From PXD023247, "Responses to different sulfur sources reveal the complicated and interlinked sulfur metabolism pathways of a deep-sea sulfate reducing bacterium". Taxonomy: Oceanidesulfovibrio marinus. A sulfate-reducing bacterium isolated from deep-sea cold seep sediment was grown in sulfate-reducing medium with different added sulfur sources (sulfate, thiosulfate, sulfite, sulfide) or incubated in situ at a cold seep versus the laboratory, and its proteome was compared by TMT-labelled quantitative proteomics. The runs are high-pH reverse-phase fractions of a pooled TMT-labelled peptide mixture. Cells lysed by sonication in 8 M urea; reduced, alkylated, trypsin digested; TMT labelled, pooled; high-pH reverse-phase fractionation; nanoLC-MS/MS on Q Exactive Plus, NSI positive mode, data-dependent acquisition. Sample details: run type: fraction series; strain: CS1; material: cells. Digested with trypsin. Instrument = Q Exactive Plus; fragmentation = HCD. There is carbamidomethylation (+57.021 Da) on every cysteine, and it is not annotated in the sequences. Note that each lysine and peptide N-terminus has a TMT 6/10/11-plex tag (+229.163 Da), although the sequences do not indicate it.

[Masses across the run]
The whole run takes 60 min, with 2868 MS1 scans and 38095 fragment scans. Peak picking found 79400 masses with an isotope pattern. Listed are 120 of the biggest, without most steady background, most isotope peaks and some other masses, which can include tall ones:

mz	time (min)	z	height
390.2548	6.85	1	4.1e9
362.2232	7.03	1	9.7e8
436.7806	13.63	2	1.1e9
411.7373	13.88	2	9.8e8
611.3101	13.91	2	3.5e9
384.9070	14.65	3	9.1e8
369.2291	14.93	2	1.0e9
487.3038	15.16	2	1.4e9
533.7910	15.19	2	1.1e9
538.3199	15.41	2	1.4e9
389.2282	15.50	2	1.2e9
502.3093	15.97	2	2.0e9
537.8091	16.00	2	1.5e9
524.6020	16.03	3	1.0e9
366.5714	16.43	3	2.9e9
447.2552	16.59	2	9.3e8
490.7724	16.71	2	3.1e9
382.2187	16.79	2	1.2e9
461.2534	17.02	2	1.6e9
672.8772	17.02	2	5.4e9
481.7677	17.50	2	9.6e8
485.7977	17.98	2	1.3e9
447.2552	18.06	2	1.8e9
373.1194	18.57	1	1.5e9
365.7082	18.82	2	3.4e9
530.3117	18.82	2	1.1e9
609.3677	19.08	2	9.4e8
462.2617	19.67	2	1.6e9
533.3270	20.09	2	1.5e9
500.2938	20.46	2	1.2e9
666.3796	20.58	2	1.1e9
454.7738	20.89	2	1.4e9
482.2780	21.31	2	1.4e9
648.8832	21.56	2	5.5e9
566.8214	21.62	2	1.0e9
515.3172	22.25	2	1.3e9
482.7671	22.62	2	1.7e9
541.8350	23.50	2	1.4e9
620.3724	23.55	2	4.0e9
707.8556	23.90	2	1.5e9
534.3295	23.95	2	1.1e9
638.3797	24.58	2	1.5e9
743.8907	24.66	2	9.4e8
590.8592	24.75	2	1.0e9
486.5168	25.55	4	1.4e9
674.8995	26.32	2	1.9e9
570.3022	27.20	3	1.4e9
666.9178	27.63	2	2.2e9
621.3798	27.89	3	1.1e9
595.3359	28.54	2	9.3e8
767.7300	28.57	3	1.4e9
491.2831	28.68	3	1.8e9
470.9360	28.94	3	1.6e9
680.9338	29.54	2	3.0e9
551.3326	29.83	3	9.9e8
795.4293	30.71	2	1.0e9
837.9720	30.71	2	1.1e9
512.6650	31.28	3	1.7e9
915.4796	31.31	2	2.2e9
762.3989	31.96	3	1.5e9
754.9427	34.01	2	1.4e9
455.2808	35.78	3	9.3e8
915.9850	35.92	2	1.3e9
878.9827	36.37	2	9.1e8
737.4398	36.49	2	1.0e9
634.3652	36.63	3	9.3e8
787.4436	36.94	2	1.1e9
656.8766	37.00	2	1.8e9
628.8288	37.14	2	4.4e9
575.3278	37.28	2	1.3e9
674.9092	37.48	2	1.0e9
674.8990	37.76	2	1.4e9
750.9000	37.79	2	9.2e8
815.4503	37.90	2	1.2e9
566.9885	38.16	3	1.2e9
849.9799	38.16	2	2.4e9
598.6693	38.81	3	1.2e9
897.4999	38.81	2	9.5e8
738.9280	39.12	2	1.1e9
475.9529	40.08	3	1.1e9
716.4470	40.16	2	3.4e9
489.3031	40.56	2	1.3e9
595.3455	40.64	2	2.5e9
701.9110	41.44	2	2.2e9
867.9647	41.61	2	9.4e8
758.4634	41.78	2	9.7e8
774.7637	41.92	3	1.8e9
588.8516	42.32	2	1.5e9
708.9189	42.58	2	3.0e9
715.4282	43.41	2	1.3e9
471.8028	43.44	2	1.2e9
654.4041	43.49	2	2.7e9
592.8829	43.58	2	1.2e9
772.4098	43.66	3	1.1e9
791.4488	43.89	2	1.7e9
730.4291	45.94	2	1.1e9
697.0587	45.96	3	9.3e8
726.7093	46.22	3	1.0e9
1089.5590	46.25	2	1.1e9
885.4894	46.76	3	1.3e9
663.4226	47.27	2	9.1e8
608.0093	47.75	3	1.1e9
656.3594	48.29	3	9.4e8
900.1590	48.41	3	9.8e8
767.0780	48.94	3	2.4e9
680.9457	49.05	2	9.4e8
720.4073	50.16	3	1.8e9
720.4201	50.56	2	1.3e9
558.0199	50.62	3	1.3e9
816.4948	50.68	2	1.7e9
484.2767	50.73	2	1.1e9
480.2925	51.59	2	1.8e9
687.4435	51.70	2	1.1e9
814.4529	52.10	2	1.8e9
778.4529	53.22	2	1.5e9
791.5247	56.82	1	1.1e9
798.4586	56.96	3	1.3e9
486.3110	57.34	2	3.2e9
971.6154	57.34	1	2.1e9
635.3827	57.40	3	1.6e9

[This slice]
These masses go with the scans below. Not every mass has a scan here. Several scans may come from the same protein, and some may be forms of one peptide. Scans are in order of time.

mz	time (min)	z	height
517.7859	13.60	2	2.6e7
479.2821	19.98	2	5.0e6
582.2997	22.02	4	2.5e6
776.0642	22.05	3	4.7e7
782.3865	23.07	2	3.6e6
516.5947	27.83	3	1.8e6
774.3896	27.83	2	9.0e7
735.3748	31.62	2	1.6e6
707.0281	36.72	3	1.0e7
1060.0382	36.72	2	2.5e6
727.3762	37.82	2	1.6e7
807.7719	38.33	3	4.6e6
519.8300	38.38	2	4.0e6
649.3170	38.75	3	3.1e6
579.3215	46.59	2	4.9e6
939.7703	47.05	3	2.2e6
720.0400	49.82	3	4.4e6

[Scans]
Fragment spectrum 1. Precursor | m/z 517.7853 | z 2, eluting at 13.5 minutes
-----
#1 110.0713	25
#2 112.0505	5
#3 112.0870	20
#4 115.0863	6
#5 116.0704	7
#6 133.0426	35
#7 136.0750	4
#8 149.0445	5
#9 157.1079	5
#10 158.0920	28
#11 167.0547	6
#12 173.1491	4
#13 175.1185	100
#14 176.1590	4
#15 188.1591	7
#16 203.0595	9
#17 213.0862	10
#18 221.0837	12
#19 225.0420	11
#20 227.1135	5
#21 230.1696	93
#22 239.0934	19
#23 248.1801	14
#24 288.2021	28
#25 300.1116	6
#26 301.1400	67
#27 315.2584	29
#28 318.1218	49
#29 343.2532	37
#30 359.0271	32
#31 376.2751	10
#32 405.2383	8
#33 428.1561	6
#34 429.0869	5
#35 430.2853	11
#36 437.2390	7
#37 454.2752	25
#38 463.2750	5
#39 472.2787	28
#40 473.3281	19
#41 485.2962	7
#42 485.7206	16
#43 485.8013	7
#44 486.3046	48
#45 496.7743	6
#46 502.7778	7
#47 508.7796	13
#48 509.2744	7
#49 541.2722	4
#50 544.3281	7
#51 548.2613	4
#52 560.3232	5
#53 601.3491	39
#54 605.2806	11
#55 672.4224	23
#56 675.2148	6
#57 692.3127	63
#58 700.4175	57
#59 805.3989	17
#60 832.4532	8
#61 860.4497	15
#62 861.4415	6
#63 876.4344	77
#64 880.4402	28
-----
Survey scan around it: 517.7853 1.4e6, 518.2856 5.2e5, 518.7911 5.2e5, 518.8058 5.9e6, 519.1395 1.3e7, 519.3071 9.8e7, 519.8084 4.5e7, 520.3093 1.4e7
Matched peaks: {"175.1185": "y_1", "230.1696": "cleaved tag", "692.3127": "y_7", "700.4175": "b_6", "318.1218": "y_2-NH3", "601.3491": "b_5", "343.2532": "b_1", "133.0426": "Imm-C(cam)", "315.2584": "a_1", "158.0920": "y_1-NH3", "672.4224": "a_6", "112.0870": "Imm-R-NH3", "860.4497": "b_7", "508.7796": "precursor-H2O++", "605.2806": "y_6", "430.2853": "b_2", "832.4532": "a_7", "509.2744": "precursor-NH3++", "544.3281": "b_4", "157.1079": "y_1-H2O", "548.2613": "y_5"}
Peptide matches:
* ISGGGVCR [almost certain, 99%]
From: DUF47 family protein (DQK91_16095, A0A6P1ZH52)

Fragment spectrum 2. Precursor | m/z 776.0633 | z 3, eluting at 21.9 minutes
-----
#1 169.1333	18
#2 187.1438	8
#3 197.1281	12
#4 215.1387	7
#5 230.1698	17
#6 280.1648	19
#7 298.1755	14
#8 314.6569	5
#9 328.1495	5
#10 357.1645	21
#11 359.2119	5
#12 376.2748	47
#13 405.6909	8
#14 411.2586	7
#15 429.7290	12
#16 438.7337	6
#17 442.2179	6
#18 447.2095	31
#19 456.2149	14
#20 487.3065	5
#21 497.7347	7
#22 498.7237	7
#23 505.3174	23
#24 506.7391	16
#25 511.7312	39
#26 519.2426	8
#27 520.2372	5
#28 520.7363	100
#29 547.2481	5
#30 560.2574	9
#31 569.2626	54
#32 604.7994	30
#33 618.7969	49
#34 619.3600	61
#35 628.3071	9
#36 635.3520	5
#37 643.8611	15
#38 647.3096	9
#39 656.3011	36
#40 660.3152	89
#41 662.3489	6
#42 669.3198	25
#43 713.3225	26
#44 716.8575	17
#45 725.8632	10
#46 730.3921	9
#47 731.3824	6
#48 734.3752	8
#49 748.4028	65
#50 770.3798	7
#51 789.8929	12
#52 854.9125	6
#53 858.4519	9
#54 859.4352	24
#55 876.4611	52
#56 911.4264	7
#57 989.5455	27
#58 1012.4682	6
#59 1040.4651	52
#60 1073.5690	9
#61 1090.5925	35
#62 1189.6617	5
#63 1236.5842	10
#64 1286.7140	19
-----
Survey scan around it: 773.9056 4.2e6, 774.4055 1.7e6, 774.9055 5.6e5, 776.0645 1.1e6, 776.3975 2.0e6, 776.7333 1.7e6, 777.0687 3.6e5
Matched peaks: {"520.7363": "b_7++", "660.3152": "b_10-H2O++", "748.4028": "y_4", "619.3600": "y_3", "569.2626": "b_8++", "876.4611": "y_5", "1040.4651": "b_7", "618.7969": "b_9++", "376.2748": "y_1", "511.7312": "b_7-H2O++", "656.3011": "b_3", "1090.5925": "y_7", "447.2095": "b_6-H2O++", "989.5455": "y_6", "713.3225": "b_4", "669.3198": "b_10++", "859.4352": "y_5-NH3", "505.3174": "y_2", "357.1645": "b_4++", "280.1648": "int(PVT-H2O)", "1286.7140": "y_9", "169.1333": "int(PV-CO)", "716.8575": "b_11-H2O++", "230.1698": "cleaved tag", "643.8611": "y_9++", "298.1755": "int(PVT)", "456.2149": "b_6++", "429.7290": "y_5-H2O++", "789.8929": "b_12++", "197.1281": "int(PV)", "1236.5842": "b_9", "725.8632": "b_11++", "560.2574": "b_8-H2O++", "1073.5690": "y_7-NH3", "628.3071": "a_3", "730.3921": "y_4-H2O", "858.4519": "y_5-H2O", "187.1438": "int(TL-CO)", "519.2426": "b_2", "405.6909": "b_5++", "215.1387": "int(TL)", "411.2586": "int(PVTL)", "770.3798": "precursor-NH3+++", "911.4264": "b_6", "438.7337": "y_5++", "731.3824": "y_4-NH3", "1012.4682": "a_7", "635.3520": "y_9-NH3++", "328.1495": "int(PTE)", "359.2119": "b_1", "1189.6617": "y_8", "487.3065": "y_2-H2O"}
Peptide matches:
* ECHGPTEPVTLQENEK [almost certain, 99%]
From: Sigma-54-dependent Fis family transcriptional regulator (E8L03_15905, A0ABX6NIA7)

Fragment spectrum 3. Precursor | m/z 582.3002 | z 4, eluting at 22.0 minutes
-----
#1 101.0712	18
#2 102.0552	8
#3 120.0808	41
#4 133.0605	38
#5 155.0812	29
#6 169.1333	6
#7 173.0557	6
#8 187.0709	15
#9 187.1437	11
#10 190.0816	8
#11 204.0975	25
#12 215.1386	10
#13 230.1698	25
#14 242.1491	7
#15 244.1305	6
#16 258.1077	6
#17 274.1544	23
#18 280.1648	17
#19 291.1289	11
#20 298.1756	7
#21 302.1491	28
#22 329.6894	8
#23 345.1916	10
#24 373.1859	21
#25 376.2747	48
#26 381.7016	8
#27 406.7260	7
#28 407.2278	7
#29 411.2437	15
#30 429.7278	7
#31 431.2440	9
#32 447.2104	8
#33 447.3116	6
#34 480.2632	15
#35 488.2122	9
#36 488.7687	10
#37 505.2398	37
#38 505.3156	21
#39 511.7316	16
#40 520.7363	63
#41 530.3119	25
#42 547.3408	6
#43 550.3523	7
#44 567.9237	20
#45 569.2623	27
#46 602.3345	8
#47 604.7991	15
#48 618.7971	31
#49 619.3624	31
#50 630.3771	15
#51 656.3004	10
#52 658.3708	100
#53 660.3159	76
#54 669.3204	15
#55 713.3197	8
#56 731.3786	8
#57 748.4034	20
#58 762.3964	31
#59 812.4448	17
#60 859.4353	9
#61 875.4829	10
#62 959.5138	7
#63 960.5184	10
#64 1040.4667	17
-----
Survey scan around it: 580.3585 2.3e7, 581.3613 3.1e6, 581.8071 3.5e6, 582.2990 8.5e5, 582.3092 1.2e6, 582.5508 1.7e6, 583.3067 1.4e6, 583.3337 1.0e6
Same neutral mass as scan 2, in a different charge state and at about the same time. Recurring here: that scan's b_7++, b_8++, b_9++, b_10++, y_1, y_2, y_3 and y_4.
Matched peaks: {"660.3159": "b_10-H2O++", "520.7363": "b_7++", "376.2747": "y_1", "618.7971": "b_9++", "619.3624": "y_3", "569.2623": "b_8++", "230.1698": "cleaved tag", "505.3156": "y_2", "748.4034": "y_4", "101.0712": "Imm-Q", "280.1648": "int(PVT-H2O)", "1040.4667": "b_7", "511.7316": "b_7-H2O++", "669.3204": "b_10++", "656.3004": "b_3", "859.4353": "y_5-NH3", "602.3345": "y_3-NH3", "102.0552": "Imm-E", "731.3786": "y_4-NH3", "447.2104": "b_6-H2O++", "713.3197": "b_4", "298.1756": "int(PVT)", "429.7278": "y_5-H2O++"}
Peptide matches:
* ECHGPTEPVTLQENEK [almost certain, 99%]
From: Sigma-54-dependent Fis family transcriptional regulator (E8L03_15905, A0ABX6NIA7)

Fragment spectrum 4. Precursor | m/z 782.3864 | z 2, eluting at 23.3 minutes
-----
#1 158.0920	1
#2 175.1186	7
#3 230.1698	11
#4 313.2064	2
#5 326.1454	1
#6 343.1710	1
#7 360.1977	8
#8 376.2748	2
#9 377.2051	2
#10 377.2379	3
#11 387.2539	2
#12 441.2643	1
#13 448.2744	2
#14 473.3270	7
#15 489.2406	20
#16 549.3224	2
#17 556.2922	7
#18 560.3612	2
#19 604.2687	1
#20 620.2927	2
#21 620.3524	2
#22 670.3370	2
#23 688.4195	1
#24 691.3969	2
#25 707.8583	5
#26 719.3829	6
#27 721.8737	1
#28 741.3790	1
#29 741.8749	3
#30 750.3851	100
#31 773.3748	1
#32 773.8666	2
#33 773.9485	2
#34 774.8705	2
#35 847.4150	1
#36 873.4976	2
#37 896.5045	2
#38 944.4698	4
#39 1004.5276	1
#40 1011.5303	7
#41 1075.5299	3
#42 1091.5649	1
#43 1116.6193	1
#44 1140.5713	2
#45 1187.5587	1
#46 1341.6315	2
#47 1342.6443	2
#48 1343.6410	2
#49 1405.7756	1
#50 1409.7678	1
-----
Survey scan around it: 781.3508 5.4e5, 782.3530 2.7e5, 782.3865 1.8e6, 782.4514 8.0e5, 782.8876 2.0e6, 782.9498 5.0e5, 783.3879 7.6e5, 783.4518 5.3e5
Matched peaks: {"750.3851": "precursor-CH4SO++", "489.2406": "y_4", "230.1698": "cleaved tag", "360.1977": "y_3", "1011.5303": "b_7-CH4SO", "175.1186": "y_1", "556.2922": "b_3-CH4SO", "944.4698": "y_8", "1075.5299": "b_7", "620.2927": "b_3", "1140.5713": "b_8-CH4SO", "896.5045": "b_6-CH4SO", "773.8666": "precursor-NH3++", "377.2051": "b_1", "670.3370": "b_4-CH4SO", "343.1710": "y_3-NH3", "158.0920": "y_1-NH3", "773.3748": "precursor-H2O++", "1187.5587": "y_10", "604.2687": "y_5", "847.4150": "b_5", "441.2643": "b_2-CH4SO"}
Peptide matches:
* M[Oxidation]QDNILDEGQR [almost certain, 99%]
From: DUF47 family protein (DQK91_16095, A0A6P1ZH52)

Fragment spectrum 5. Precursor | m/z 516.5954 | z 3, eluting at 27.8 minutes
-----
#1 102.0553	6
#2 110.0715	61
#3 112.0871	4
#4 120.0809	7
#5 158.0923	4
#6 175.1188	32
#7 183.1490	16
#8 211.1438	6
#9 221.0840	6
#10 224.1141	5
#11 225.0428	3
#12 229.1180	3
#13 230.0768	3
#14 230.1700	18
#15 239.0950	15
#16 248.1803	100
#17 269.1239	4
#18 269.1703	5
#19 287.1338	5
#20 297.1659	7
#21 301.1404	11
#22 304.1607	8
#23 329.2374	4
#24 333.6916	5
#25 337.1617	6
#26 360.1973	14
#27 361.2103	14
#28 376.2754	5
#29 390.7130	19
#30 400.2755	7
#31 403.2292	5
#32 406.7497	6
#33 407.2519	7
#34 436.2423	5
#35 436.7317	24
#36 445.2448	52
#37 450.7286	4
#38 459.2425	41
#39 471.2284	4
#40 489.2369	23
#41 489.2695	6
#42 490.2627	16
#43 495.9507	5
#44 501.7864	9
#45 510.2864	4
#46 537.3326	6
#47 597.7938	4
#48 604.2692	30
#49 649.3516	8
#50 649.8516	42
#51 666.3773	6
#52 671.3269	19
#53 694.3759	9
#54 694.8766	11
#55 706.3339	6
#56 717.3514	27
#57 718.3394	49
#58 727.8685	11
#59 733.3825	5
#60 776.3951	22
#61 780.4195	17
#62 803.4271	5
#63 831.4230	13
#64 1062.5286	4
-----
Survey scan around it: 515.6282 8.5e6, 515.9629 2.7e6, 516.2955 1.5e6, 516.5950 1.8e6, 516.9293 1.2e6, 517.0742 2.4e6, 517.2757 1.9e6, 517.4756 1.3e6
Against scan 4, the neutral mass is about 15.99 Da lighter. Recurring here: that scan's y_1, y_3, y_4 and y_5. Moved by the same mass: scan 4's b_1 to 361.2103, b_5 to 831.4230.
Matched peaks: {"718.3394": "b_4", "175.1188": "y_1", "604.2692": "y_5", "717.3514": "y_6", "489.2369": "y_4", "230.1700": "cleaved tag", "360.1973": "y_3", "361.2103": "b_1", "831.4230": "b_5", "102.0553": "Imm-E", "489.2695": "b_2", "803.4271": "a_5", "112.0871": "Imm-R-NH3", "158.0923": "y_1-NH3", "471.2284": "y_4-H2O"}
Peptide matches:
* MQDNILDEGQR [almost certain, 99%]
From: DUF47 family protein (DQK91_16095, A0A6P1ZH52)

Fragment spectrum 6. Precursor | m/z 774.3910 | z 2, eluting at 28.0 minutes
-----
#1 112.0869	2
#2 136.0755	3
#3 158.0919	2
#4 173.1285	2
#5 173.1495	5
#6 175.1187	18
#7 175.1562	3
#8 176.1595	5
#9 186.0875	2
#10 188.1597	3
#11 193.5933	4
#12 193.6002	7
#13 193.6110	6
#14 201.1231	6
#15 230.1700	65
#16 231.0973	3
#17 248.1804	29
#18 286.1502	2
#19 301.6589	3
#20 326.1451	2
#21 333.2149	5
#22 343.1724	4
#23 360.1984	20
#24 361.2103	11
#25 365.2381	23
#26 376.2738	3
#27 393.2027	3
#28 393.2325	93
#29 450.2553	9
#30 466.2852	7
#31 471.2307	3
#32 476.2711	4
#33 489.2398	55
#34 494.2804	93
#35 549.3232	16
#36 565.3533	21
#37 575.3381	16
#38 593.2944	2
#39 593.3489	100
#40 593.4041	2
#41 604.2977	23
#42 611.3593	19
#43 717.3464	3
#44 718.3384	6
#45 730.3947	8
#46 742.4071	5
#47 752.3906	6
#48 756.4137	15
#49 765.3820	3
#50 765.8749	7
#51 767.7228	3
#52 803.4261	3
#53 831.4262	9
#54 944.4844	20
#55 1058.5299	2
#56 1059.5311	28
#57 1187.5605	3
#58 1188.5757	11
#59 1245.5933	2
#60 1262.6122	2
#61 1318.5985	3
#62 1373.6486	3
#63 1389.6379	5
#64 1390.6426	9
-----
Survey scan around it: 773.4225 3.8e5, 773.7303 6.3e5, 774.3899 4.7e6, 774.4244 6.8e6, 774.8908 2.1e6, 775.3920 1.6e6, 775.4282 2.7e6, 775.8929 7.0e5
The same neutral mass as scan 5, in a different charge state and at about the same time. Recurring here: that scan's b_1, b_4, b_5, y_1, y_3, y_4 and y_6.
Matched peaks: {"230.1700": "cleaved tag", "489.2398": "y_4", "1059.5311": "b_7", "604.2977": "b_3", "360.1984": "y_3", "944.4844": "y_8", "175.1187": "y_1", "361.2103": "b_1", "1188.5757": "b_8", "831.4262": "b_5", "765.8749": "precursor-NH3++", "718.3384": "b_4", "333.2149": "a_1", "343.1724": "y_3-NH3", "765.3820": "precursor-H2O++", "717.3464": "y_6", "1373.6486": "b_10", "471.2307": "y_4-H2O", "803.4261": "a_5", "1187.5605": "y_10", "158.0919": "y_1-NH3", "286.1502": "y_2-NH3", "1245.5933": "b_9", "112.0869": "Imm-R-NH3"}
Peptide matches:
* MQDNILDEGQR [almost certain, 99%]
From: DUF47 family protein (DQK91_16095, A0A6P1ZH52)

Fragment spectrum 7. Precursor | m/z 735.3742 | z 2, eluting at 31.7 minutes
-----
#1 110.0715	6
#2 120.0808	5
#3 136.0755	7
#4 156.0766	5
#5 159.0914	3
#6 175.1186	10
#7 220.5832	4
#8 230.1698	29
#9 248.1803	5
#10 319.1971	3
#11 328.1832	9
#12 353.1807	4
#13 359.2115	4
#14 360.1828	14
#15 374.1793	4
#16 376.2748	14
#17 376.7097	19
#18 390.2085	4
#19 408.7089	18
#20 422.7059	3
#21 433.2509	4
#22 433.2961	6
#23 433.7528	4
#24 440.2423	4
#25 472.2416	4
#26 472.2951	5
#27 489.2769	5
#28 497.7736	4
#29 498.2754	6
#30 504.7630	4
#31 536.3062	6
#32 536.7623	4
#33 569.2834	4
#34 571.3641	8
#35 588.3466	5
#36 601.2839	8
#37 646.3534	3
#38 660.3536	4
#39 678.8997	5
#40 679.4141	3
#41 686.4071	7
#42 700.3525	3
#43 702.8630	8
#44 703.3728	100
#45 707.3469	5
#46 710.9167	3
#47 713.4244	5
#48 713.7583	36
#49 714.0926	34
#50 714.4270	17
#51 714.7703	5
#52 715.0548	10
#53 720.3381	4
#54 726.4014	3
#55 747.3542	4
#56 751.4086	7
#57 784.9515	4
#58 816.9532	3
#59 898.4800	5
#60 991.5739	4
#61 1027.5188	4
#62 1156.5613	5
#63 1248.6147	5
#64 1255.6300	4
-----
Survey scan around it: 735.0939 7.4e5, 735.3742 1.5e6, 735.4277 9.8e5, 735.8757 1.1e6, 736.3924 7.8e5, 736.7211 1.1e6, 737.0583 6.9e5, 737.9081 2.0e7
Matched peaks: {"703.3728": "precursor-CH4SO++", "230.1698": "cleaved tag", "376.2748": "y_1", "686.4071": "y_3", "136.0755": "Imm-Y", "120.0808": "Imm-F", "720.3381": "b_4-CH4SO"}
Peptide matches:
* M[Oxidation]EYDFYK [highly likely, 90%]
From: Aminopeptidase (DQK91_10095, A0A6P1ZL25)

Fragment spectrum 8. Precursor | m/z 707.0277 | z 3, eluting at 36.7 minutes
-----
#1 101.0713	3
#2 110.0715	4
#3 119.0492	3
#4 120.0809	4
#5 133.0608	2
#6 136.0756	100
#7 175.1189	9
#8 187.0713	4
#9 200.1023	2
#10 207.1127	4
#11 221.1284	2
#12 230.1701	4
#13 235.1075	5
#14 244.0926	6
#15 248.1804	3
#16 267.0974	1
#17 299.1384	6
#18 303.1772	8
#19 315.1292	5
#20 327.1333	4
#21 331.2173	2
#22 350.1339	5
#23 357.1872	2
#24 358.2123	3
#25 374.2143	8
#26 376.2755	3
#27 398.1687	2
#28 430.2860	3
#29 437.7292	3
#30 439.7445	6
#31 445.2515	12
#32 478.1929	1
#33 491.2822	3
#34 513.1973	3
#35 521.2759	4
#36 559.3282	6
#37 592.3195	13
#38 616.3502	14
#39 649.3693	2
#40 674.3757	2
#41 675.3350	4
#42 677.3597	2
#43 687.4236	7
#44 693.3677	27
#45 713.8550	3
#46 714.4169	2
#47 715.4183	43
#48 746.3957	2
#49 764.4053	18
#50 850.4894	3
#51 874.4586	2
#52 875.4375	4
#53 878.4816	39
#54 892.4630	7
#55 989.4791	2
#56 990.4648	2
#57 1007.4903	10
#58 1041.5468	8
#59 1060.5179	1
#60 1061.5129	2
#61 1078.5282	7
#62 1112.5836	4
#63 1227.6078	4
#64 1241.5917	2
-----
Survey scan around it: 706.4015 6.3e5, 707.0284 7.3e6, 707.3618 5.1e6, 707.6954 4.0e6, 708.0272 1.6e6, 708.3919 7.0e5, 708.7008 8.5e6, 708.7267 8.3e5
Matched peaks: {"136.0756": "Imm-Y", "715.4183": "b_5", "878.4816": "b_6", "693.3677": "y_7", "764.4053": "y_8", "616.3502": "b_4", "592.3195": "y_6", "445.2515": "y_5", "1007.4903": "y_10", "175.1189": "y_1", "374.2143": "y_4", "1041.5468": "b_7", "303.1772": "y_3", "687.4236": "a_5", "1078.5282": "y_11", "892.4630": "y_9", "244.0926": "int(DQ)", "559.3282": "b_3", "299.1384": "int(YY-CO)", "235.1075": "int(YA)", "350.1339": "int(YAD)", "315.1292": "int(ADQ)", "875.4375": "y_9-NH3", "230.1701": "cleaved tag", "120.0809": "Imm-F", "207.1127": "int(YA-CO)", "1227.6078": "b_9", "187.0713": "int(EG)", "1112.5836": "b_8", "327.1333": "int(YY)", "101.0713": "Imm-Q", "513.1973": "int(YYAD)", "430.2860": "b_2", "850.4894": "a_6", "437.7292": "y_9-H2O++", "398.1687": "int(YYA)", "746.3957": "y_8-H2O", "331.2173": "b_1", "990.4648": "y_10-NH3", "357.1872": "y_4-NH3", "1241.5917": "y_12", "989.4791": "y_10-H2O", "1061.5129": "y_11-H2O 13C", "200.1023": "int(QA)", "874.4586": "y_9-H2O", "1060.5179": "y_11-H2O", "478.1929": "int(YADQ)"}
Peptide matches:
* TVEGVYYADQATFAAGAR [almost certain, 99%]
From: Aminopeptidase (DQK91_10095, A0A6P1ZL25)

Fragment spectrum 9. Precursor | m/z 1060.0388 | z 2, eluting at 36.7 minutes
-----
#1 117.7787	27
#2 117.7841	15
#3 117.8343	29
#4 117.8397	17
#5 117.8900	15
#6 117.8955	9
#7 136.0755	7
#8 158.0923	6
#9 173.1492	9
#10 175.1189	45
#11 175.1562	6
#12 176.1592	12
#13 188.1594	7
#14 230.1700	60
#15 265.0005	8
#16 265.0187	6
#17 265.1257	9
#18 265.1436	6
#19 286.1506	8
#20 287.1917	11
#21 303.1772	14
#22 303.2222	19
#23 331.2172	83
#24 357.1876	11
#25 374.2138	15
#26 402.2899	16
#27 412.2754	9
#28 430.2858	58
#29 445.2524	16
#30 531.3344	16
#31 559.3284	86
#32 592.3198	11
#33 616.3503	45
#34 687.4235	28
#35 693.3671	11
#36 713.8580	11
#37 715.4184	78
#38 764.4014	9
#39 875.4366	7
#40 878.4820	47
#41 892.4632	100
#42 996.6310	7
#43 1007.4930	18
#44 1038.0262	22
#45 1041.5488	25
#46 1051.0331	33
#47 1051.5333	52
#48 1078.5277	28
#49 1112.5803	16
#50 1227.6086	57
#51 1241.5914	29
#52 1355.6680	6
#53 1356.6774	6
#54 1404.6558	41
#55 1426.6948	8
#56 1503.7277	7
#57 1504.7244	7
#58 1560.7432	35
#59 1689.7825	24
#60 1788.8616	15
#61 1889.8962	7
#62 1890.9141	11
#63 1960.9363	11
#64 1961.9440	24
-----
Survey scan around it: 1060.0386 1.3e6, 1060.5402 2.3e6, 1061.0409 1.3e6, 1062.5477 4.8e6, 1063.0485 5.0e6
The same neutral mass as scan 8, in a different charge state and at about the same time. The peaks in common include that scan's y_5, y_6, y_7, y_8, y_9, y_10, y_11 and y_12.
Matched peaks: {"892.4632": "y_9", "559.3284": "b_3", "331.2172": "b_1", "715.4184": "b_5", "230.1700": "cleaved tag", "430.2858": "b_2", "1227.6086": "b_9", "1051.5333": "precursor-H2O++ 13C", "878.4820": "b_6", "616.3503": "b_4", "175.1189": "y_1", "1404.6558": "y_13", "1560.7432": "y_15", "1051.0331": "precursor-H2O++", "1241.5914": "y_12", "1078.5277": "y_11", "687.4235": "a_5", "1041.5488": "b_7", "1689.7825": "y_16", "303.2222": "a_1", "1007.4930": "y_10", "531.3344": "a_3", "1112.5803": "b_8", "445.2524": "y_5", "402.2899": "a_2", "374.2138": "y_4", "1788.8616": "y_17", "303.1772": "y_3", "693.3671": "y_7", "592.3198": "y_6", "357.1876": "y_4-NH3", "764.4014": "y_8", "412.2754": "b_2-H2O", "286.1506": "y_3-NH3", "1426.6948": "b_11", "1504.7244": "y_14 13C", "136.0755": "Imm-Y", "875.4366": "y_9-NH3", "1503.7277": "y_14", "158.0923": "y_1-NH3", "1356.6774": "b_10 13C", "1355.6680": "b_10"}
Peptide matches:
* TVEGVYYADQATFAAGAR [almost certain, 99%]
From: Aminopeptidase (DQK91_10095, A0A6P1ZL25)

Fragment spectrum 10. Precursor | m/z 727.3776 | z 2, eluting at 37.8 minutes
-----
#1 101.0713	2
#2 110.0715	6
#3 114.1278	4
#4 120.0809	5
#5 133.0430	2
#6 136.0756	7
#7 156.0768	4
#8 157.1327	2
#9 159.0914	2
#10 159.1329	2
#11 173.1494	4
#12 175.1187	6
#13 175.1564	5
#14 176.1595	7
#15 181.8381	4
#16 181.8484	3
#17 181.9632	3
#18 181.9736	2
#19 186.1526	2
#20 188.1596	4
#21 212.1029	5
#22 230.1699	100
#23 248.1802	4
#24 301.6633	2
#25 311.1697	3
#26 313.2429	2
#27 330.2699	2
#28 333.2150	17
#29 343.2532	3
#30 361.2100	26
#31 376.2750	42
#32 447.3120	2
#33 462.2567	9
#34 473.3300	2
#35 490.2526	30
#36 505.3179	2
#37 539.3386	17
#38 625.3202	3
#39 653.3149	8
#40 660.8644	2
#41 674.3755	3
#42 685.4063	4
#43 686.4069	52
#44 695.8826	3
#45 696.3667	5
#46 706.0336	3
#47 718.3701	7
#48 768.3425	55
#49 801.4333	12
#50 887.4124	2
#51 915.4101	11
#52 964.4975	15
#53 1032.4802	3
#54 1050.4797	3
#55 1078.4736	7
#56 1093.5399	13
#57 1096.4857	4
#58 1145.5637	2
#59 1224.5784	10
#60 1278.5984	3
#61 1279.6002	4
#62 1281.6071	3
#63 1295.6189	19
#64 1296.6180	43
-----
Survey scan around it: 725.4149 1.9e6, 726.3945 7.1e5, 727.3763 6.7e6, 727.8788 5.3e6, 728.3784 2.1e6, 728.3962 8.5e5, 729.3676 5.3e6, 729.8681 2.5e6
Matched peaks: {"230.1699": "cleaved tag", "768.3425": "b_4", "686.4069": "y_3", "376.2750": "y_1", "490.2526": "b_2", "361.2100": "b_1", "539.3386": "y_2", "333.2150": "a_1", "964.4975": "y_5", "1093.5399": "y_6", "801.4333": "y_4", "915.4101": "b_5", "462.2567": "a_2", "653.3149": "b_3", "718.3701": "precursor-H2O++", "136.0756": "Imm-Y", "1078.4736": "b_6", "120.0809": "Imm-F", "625.3202": "a_3", "1050.4797": "a_6", "887.4124": "a_5"}
Peptide matches:
* MEYDFYK [almost certain, 99%]
From: Aminopeptidase (DQK91_10095, A0A6P1ZL25)

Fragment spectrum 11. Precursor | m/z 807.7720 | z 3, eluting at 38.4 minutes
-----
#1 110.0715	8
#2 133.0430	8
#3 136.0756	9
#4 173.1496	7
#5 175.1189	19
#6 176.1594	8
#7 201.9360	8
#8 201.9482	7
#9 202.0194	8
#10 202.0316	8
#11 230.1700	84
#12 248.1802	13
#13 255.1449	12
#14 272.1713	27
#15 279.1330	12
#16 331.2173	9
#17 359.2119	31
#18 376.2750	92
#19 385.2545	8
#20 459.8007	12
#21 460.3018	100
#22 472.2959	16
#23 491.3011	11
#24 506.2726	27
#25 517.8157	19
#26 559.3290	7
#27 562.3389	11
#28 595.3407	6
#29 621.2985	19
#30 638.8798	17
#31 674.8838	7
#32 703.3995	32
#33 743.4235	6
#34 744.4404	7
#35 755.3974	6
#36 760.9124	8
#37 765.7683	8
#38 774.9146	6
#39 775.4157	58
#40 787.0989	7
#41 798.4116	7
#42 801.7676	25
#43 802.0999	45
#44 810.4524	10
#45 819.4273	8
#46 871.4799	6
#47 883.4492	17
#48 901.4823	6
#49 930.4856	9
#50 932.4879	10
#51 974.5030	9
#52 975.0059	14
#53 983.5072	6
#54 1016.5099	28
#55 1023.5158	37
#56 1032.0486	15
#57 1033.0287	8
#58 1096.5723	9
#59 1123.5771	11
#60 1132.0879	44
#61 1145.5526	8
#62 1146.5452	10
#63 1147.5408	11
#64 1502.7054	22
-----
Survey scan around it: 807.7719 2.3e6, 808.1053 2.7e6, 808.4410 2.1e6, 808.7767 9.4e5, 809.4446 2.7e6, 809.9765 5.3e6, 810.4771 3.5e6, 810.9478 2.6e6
Matched peaks: {"460.3018": "y_4++", "376.2750": "y_1", "230.1700": "cleaved tag", "802.0999": "precursor-NH3+++", "1023.5158": "b_14++", "703.3995": "y_8++", "359.2119": "b_1", "1016.5099": "b_7", "801.7676": "precursor-H2O+++", "1502.7054": "b_11", "517.8157": "y_5++", "638.8798": "y_7++", "472.2959": "b_2", "1032.0486": "y_14++", "491.3011": "y_2", "562.3389": "y_3", "810.4524": "y_10++", "331.2173": "a_1", "930.4856": "b_12++", "760.9124": "y_9++", "1145.5526": "b_8", "559.3290": "b_3", "901.4823": "b_6"}
Peptide matches:
* ELSNEVDELEDKADK [almost certain, 99%]
From: DUF47 family protein (DQK91_16095, A0A6P1ZH52)

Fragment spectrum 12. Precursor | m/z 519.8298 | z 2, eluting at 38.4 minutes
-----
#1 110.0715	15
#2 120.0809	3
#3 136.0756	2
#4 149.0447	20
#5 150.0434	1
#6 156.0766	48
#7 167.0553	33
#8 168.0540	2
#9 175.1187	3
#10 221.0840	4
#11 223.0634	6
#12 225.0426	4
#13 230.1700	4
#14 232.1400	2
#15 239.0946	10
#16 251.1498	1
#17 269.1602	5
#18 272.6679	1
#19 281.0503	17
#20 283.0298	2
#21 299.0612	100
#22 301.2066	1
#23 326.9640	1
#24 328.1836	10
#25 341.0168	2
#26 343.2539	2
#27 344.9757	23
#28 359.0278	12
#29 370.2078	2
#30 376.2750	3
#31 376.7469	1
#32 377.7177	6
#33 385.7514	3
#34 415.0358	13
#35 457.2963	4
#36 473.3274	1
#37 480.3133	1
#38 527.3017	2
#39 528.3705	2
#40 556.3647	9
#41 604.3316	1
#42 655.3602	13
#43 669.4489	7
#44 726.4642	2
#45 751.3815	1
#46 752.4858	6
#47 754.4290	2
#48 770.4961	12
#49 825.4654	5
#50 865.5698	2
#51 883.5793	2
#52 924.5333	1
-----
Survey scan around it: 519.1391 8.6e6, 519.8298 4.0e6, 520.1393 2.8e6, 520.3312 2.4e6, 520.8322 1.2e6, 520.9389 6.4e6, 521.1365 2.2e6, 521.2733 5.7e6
Matched peaks: {"156.0766": "y_1", "110.0715": "Imm-H", "770.4961": "b_5", "556.3647": "b_3", "669.4489": "b_4", "752.4858": "b_5-H2O", "269.1602": "y_2", "230.1700": "cleaved tag", "457.2963": "b_2", "865.5698": "b_6-H2O", "343.2539": "b_1", "528.3705": "a_3", "883.5793": "b_6", "370.2078": "y_3", "251.1498": "y_2-H2O"}
Peptide matches:
* LNVITIH [almost certain, 99%]
From: Sigma-54-dependent Fis family transcriptional regulator (E8L03_15905, A0ABX6NIA7)

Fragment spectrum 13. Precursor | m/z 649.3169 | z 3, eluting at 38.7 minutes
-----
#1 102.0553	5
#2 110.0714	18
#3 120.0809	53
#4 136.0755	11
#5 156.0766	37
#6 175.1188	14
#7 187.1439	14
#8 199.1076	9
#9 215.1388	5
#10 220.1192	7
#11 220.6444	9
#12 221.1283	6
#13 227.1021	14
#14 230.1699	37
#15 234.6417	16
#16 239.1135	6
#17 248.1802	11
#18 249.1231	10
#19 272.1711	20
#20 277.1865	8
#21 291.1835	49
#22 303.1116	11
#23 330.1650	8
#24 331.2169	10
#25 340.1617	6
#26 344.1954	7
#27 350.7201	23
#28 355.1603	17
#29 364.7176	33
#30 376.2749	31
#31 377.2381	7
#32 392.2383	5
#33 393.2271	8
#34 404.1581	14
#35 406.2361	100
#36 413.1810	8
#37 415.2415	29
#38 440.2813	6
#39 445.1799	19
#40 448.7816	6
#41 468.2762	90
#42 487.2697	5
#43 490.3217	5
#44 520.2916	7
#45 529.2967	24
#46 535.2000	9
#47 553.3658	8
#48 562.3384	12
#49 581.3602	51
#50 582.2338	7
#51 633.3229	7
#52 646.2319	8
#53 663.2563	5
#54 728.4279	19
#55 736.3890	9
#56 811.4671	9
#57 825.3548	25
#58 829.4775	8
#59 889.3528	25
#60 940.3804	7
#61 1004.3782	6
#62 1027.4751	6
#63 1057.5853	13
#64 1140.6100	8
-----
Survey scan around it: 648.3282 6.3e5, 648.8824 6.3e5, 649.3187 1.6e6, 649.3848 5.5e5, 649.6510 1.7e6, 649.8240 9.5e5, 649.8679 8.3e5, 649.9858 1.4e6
Matched peaks: {"406.2361": "b_5-H2O++", "468.2762": "b_2", "120.0809": "Imm-F", "581.3602": "b_3", "291.1835": "b_3++", "156.0766": "y_1", "230.1699": "cleaved tag", "364.7176": "b_4++", "415.2415": "b_5++", "825.3548": "y_7-CH4SO", "889.3528": "y_7", "529.2967": "b_7++", "728.4279": "b_4", "445.1799": "y_7++", "110.0714": "Imm-H", "355.1603": "int(PEQ)", "234.6417": "b_2++", "227.1021": "int(PE)", "404.1581": "y_3", "187.1439": "int(TI-CO)", "1057.5853": "b_7", "303.1116": "y_2", "331.2169": "b_1", "249.1231": "int(FT)", "199.1076": "int(PE-CO)", "535.2000": "y_4", "811.4671": "b_5-H2O", "646.2319": "y_5-NH3", "413.1810": "y_7-CH4SO++", "829.4775": "b_5", "553.3658": "a_3", "330.1650": "int(TID)", "520.2916": "b_7-H2O++", "940.3804": "y_8-CH4SO", "440.2813": "a_2", "239.1135": "y_2-CH4SO", "340.1617": "y_3-CH4SO", "1004.3782": "y_8", "221.1283": "int(FT-CO)", "215.1388": "int(TI)", "102.0553": "Imm-E", "663.2563": "y_5"}
Peptide matches:
* THLFTIDPEQMTM[Oxidation]H [almost certain, 99%]
From: Aminopeptidase (DQK91_10095, A0A6P1ZL25)

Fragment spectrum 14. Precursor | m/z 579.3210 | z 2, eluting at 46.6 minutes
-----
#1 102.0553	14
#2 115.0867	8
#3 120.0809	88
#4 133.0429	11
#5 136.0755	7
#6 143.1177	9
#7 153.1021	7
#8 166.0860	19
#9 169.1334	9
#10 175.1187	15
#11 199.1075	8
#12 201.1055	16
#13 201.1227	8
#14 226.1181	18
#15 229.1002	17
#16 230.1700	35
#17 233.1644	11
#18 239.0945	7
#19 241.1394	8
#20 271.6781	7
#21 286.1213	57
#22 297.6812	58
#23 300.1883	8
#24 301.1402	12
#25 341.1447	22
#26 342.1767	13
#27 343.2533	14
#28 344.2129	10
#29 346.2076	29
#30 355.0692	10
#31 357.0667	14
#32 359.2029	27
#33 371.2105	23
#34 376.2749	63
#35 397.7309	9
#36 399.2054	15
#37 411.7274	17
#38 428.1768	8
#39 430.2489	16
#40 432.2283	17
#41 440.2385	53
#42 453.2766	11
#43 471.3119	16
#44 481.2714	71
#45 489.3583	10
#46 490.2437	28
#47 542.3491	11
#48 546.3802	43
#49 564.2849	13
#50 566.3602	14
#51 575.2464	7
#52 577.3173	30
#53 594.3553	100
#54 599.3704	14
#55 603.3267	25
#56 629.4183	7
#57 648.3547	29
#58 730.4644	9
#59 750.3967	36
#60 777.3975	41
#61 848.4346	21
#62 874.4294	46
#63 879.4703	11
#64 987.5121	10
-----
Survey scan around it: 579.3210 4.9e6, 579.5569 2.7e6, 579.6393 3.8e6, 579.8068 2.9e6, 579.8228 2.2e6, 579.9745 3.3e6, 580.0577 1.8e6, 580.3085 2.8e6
Matched peaks: {"594.3553": "b_3", "120.0809": "Imm-F", "481.2714": "b_2", "286.1213": "int(PMG)", "440.2385": "b_6++", "230.1700": "cleaved tag", "346.2076": "b_4++", "166.0860": "y_1", "411.7274": "b_5++", "399.2054": "int(LPMG)", "566.3602": "a_3", "564.2849": "y_5", "879.4703": "b_6", "453.2766": "a_2", "344.2129": "b_1"}
Peptide matches:
* NHLPMGLF [almost certain, 99%]
From: DUF47 family protein (DQK91_16095, A0A6P1ZH52)

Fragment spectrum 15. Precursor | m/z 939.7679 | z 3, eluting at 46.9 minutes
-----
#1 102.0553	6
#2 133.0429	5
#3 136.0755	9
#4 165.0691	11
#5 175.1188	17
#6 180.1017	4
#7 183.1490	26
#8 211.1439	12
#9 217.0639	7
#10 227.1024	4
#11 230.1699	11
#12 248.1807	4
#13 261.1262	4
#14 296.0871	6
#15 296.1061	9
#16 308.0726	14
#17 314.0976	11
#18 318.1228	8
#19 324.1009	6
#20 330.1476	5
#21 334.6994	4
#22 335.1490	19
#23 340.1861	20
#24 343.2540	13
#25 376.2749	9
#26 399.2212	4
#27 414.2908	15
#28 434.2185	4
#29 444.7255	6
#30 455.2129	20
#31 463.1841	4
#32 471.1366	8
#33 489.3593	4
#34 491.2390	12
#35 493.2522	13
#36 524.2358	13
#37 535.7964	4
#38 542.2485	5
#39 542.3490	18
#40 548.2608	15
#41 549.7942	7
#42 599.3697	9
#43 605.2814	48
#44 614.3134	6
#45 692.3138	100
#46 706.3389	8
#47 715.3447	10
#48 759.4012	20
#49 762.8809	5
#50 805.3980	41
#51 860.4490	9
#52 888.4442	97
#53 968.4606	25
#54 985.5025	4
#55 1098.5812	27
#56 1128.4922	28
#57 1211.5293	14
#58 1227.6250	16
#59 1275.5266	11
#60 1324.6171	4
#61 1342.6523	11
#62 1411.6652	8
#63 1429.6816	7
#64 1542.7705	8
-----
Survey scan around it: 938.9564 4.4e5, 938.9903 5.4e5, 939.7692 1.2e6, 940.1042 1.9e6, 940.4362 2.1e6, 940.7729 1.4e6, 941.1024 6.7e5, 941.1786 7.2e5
Against scan 1, this peptide measures about 1782.73 Da heavier. The peaks in common include scan 1's b_1, y_1, y_5, y_6 and y_7.
Matched peaks: {"692.3138": "y_7", "888.4442": "b_6", "605.2814": "y_6", "805.3980": "y_8", "1128.4922": "y_10", "1098.5812": "b_8", "183.1490": "int(PI-CO)", "968.4606": "y_9", "455.2129": "int(PIED)", "759.4012": "b_5", "340.1861": "int(EPI)", "335.1490": "y_2", "542.3490": "b_3", "175.1188": "y_1", "1227.6250": "b_9", "548.2608": "y_5", "414.2908": "b_2", "1211.5293": "y_11-CH4SO", "308.0726": "int(M[Oxidation]C)", "343.2540": "b_1", "491.2390": "y_4", "211.1439": "int(PI)", "230.1699": "cleaved tag", "1275.5266": "y_11", "1342.6523": "b_10", "136.0755": "Imm-Y", "860.4490": "a_6", "599.3697": "b_4", "296.1061": "int(CY-CO)", "471.1366": "int(M[Oxidation]CY)", "1411.6652": "b_11-H2O", "318.1228": "y_2-NH3", "1542.7705": "b_12", "1429.6816": "b_11", "324.1009": "int(CY)", "102.0553": "Imm-E", "542.2485": "int(PIEDS)", "133.0429": "Imm-C(cam)", "261.1262": "int(LM[Oxidation])", "434.2185": "y_3", "227.1024": "int(EP)", "463.1841": "int(DSLM[Oxidation])", "1324.6171": "y_12-CH4SO", "985.5025": "b_7"}
Peptide matches:
* IAQGCEPIEDSLM[Oxidation]CYISGGGVCR [almost certain, 99%]
From: DUF47 family protein (DQK91_16095, A0A6P1ZH52)

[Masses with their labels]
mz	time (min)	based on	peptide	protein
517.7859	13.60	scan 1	ISGGGVCR	DUF47 family protein (A0A6P1ZH52)
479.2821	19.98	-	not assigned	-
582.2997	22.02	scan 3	ECHGPTEPVTLQENEK	Sigma-54-dependent Fis family transcriptional regulator (A0ABX6NIA7)
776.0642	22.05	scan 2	ECHGPTEPVTLQENEK	Sigma-54-dependent Fis family transcriptional regulator (A0ABX6NIA7)
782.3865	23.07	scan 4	M[Oxidation]QDNILDEGQR	DUF47 family protein (A0A6P1ZH52)
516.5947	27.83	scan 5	MQDNILDEGQR	DUF47 family protein (A0A6P1ZH52)
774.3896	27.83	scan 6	MQDNILDEGQR	DUF47 family protein (A0A6P1ZH52)
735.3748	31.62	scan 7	M[Oxidation]EYDFYK	Aminopeptidase (A0A6P1ZL25)
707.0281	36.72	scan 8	TVEGVYYADQATFAAGAR	Aminopeptidase (A0A6P1ZL25)
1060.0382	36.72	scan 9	TVEGVYYADQATFAAGAR	Aminopeptidase (A0A6P1ZL25)
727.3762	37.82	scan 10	MEYDFYK	Aminopeptidase (A0A6P1ZL25)
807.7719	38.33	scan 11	ELSNEVDELEDKADK	DUF47 family protein (A0A6P1ZH52)
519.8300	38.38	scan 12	LNVITIH	Sigma-54-dependent Fis family transcriptional regulator (A0ABX6NIA7)
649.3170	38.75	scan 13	THLFTIDPEQMTM[Oxidation]H	Aminopeptidase (A0A6P1ZL25)
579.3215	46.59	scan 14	NHLPMGLF	DUF47 family protein (A0A6P1ZH52)
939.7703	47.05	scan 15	IAQGCEPIEDSLM[Oxidation]CYISGGGVCR	DUF47 family protein (A0A6P1ZH52)
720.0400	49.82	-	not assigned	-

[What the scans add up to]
- Scans 1, 4, 5, 6, 11, 14 and 15: 5 peptides of DUF47 family protein (DQK91_16095, A0A6P1ZH52). These scans cover residues 27-49, 53-67, 74-81 and 95-105 of its 225 residues.
- Scans 2, 3 and 12: 2 peptides of Sigma-54-dependent Fis family transcriptional regulator (E8L03_15905, A0ABX6NIA7). These scans cover residues 305-311 and 399-414 of its 453 residues.
- Scans 7, 8, 9, 10 and 13: 3 peptides of Aminopeptidase (DQK91_10095, A0A6P1ZL25). These scans cover residues 68-74, 108-121 and 245-262 of its 399 residues.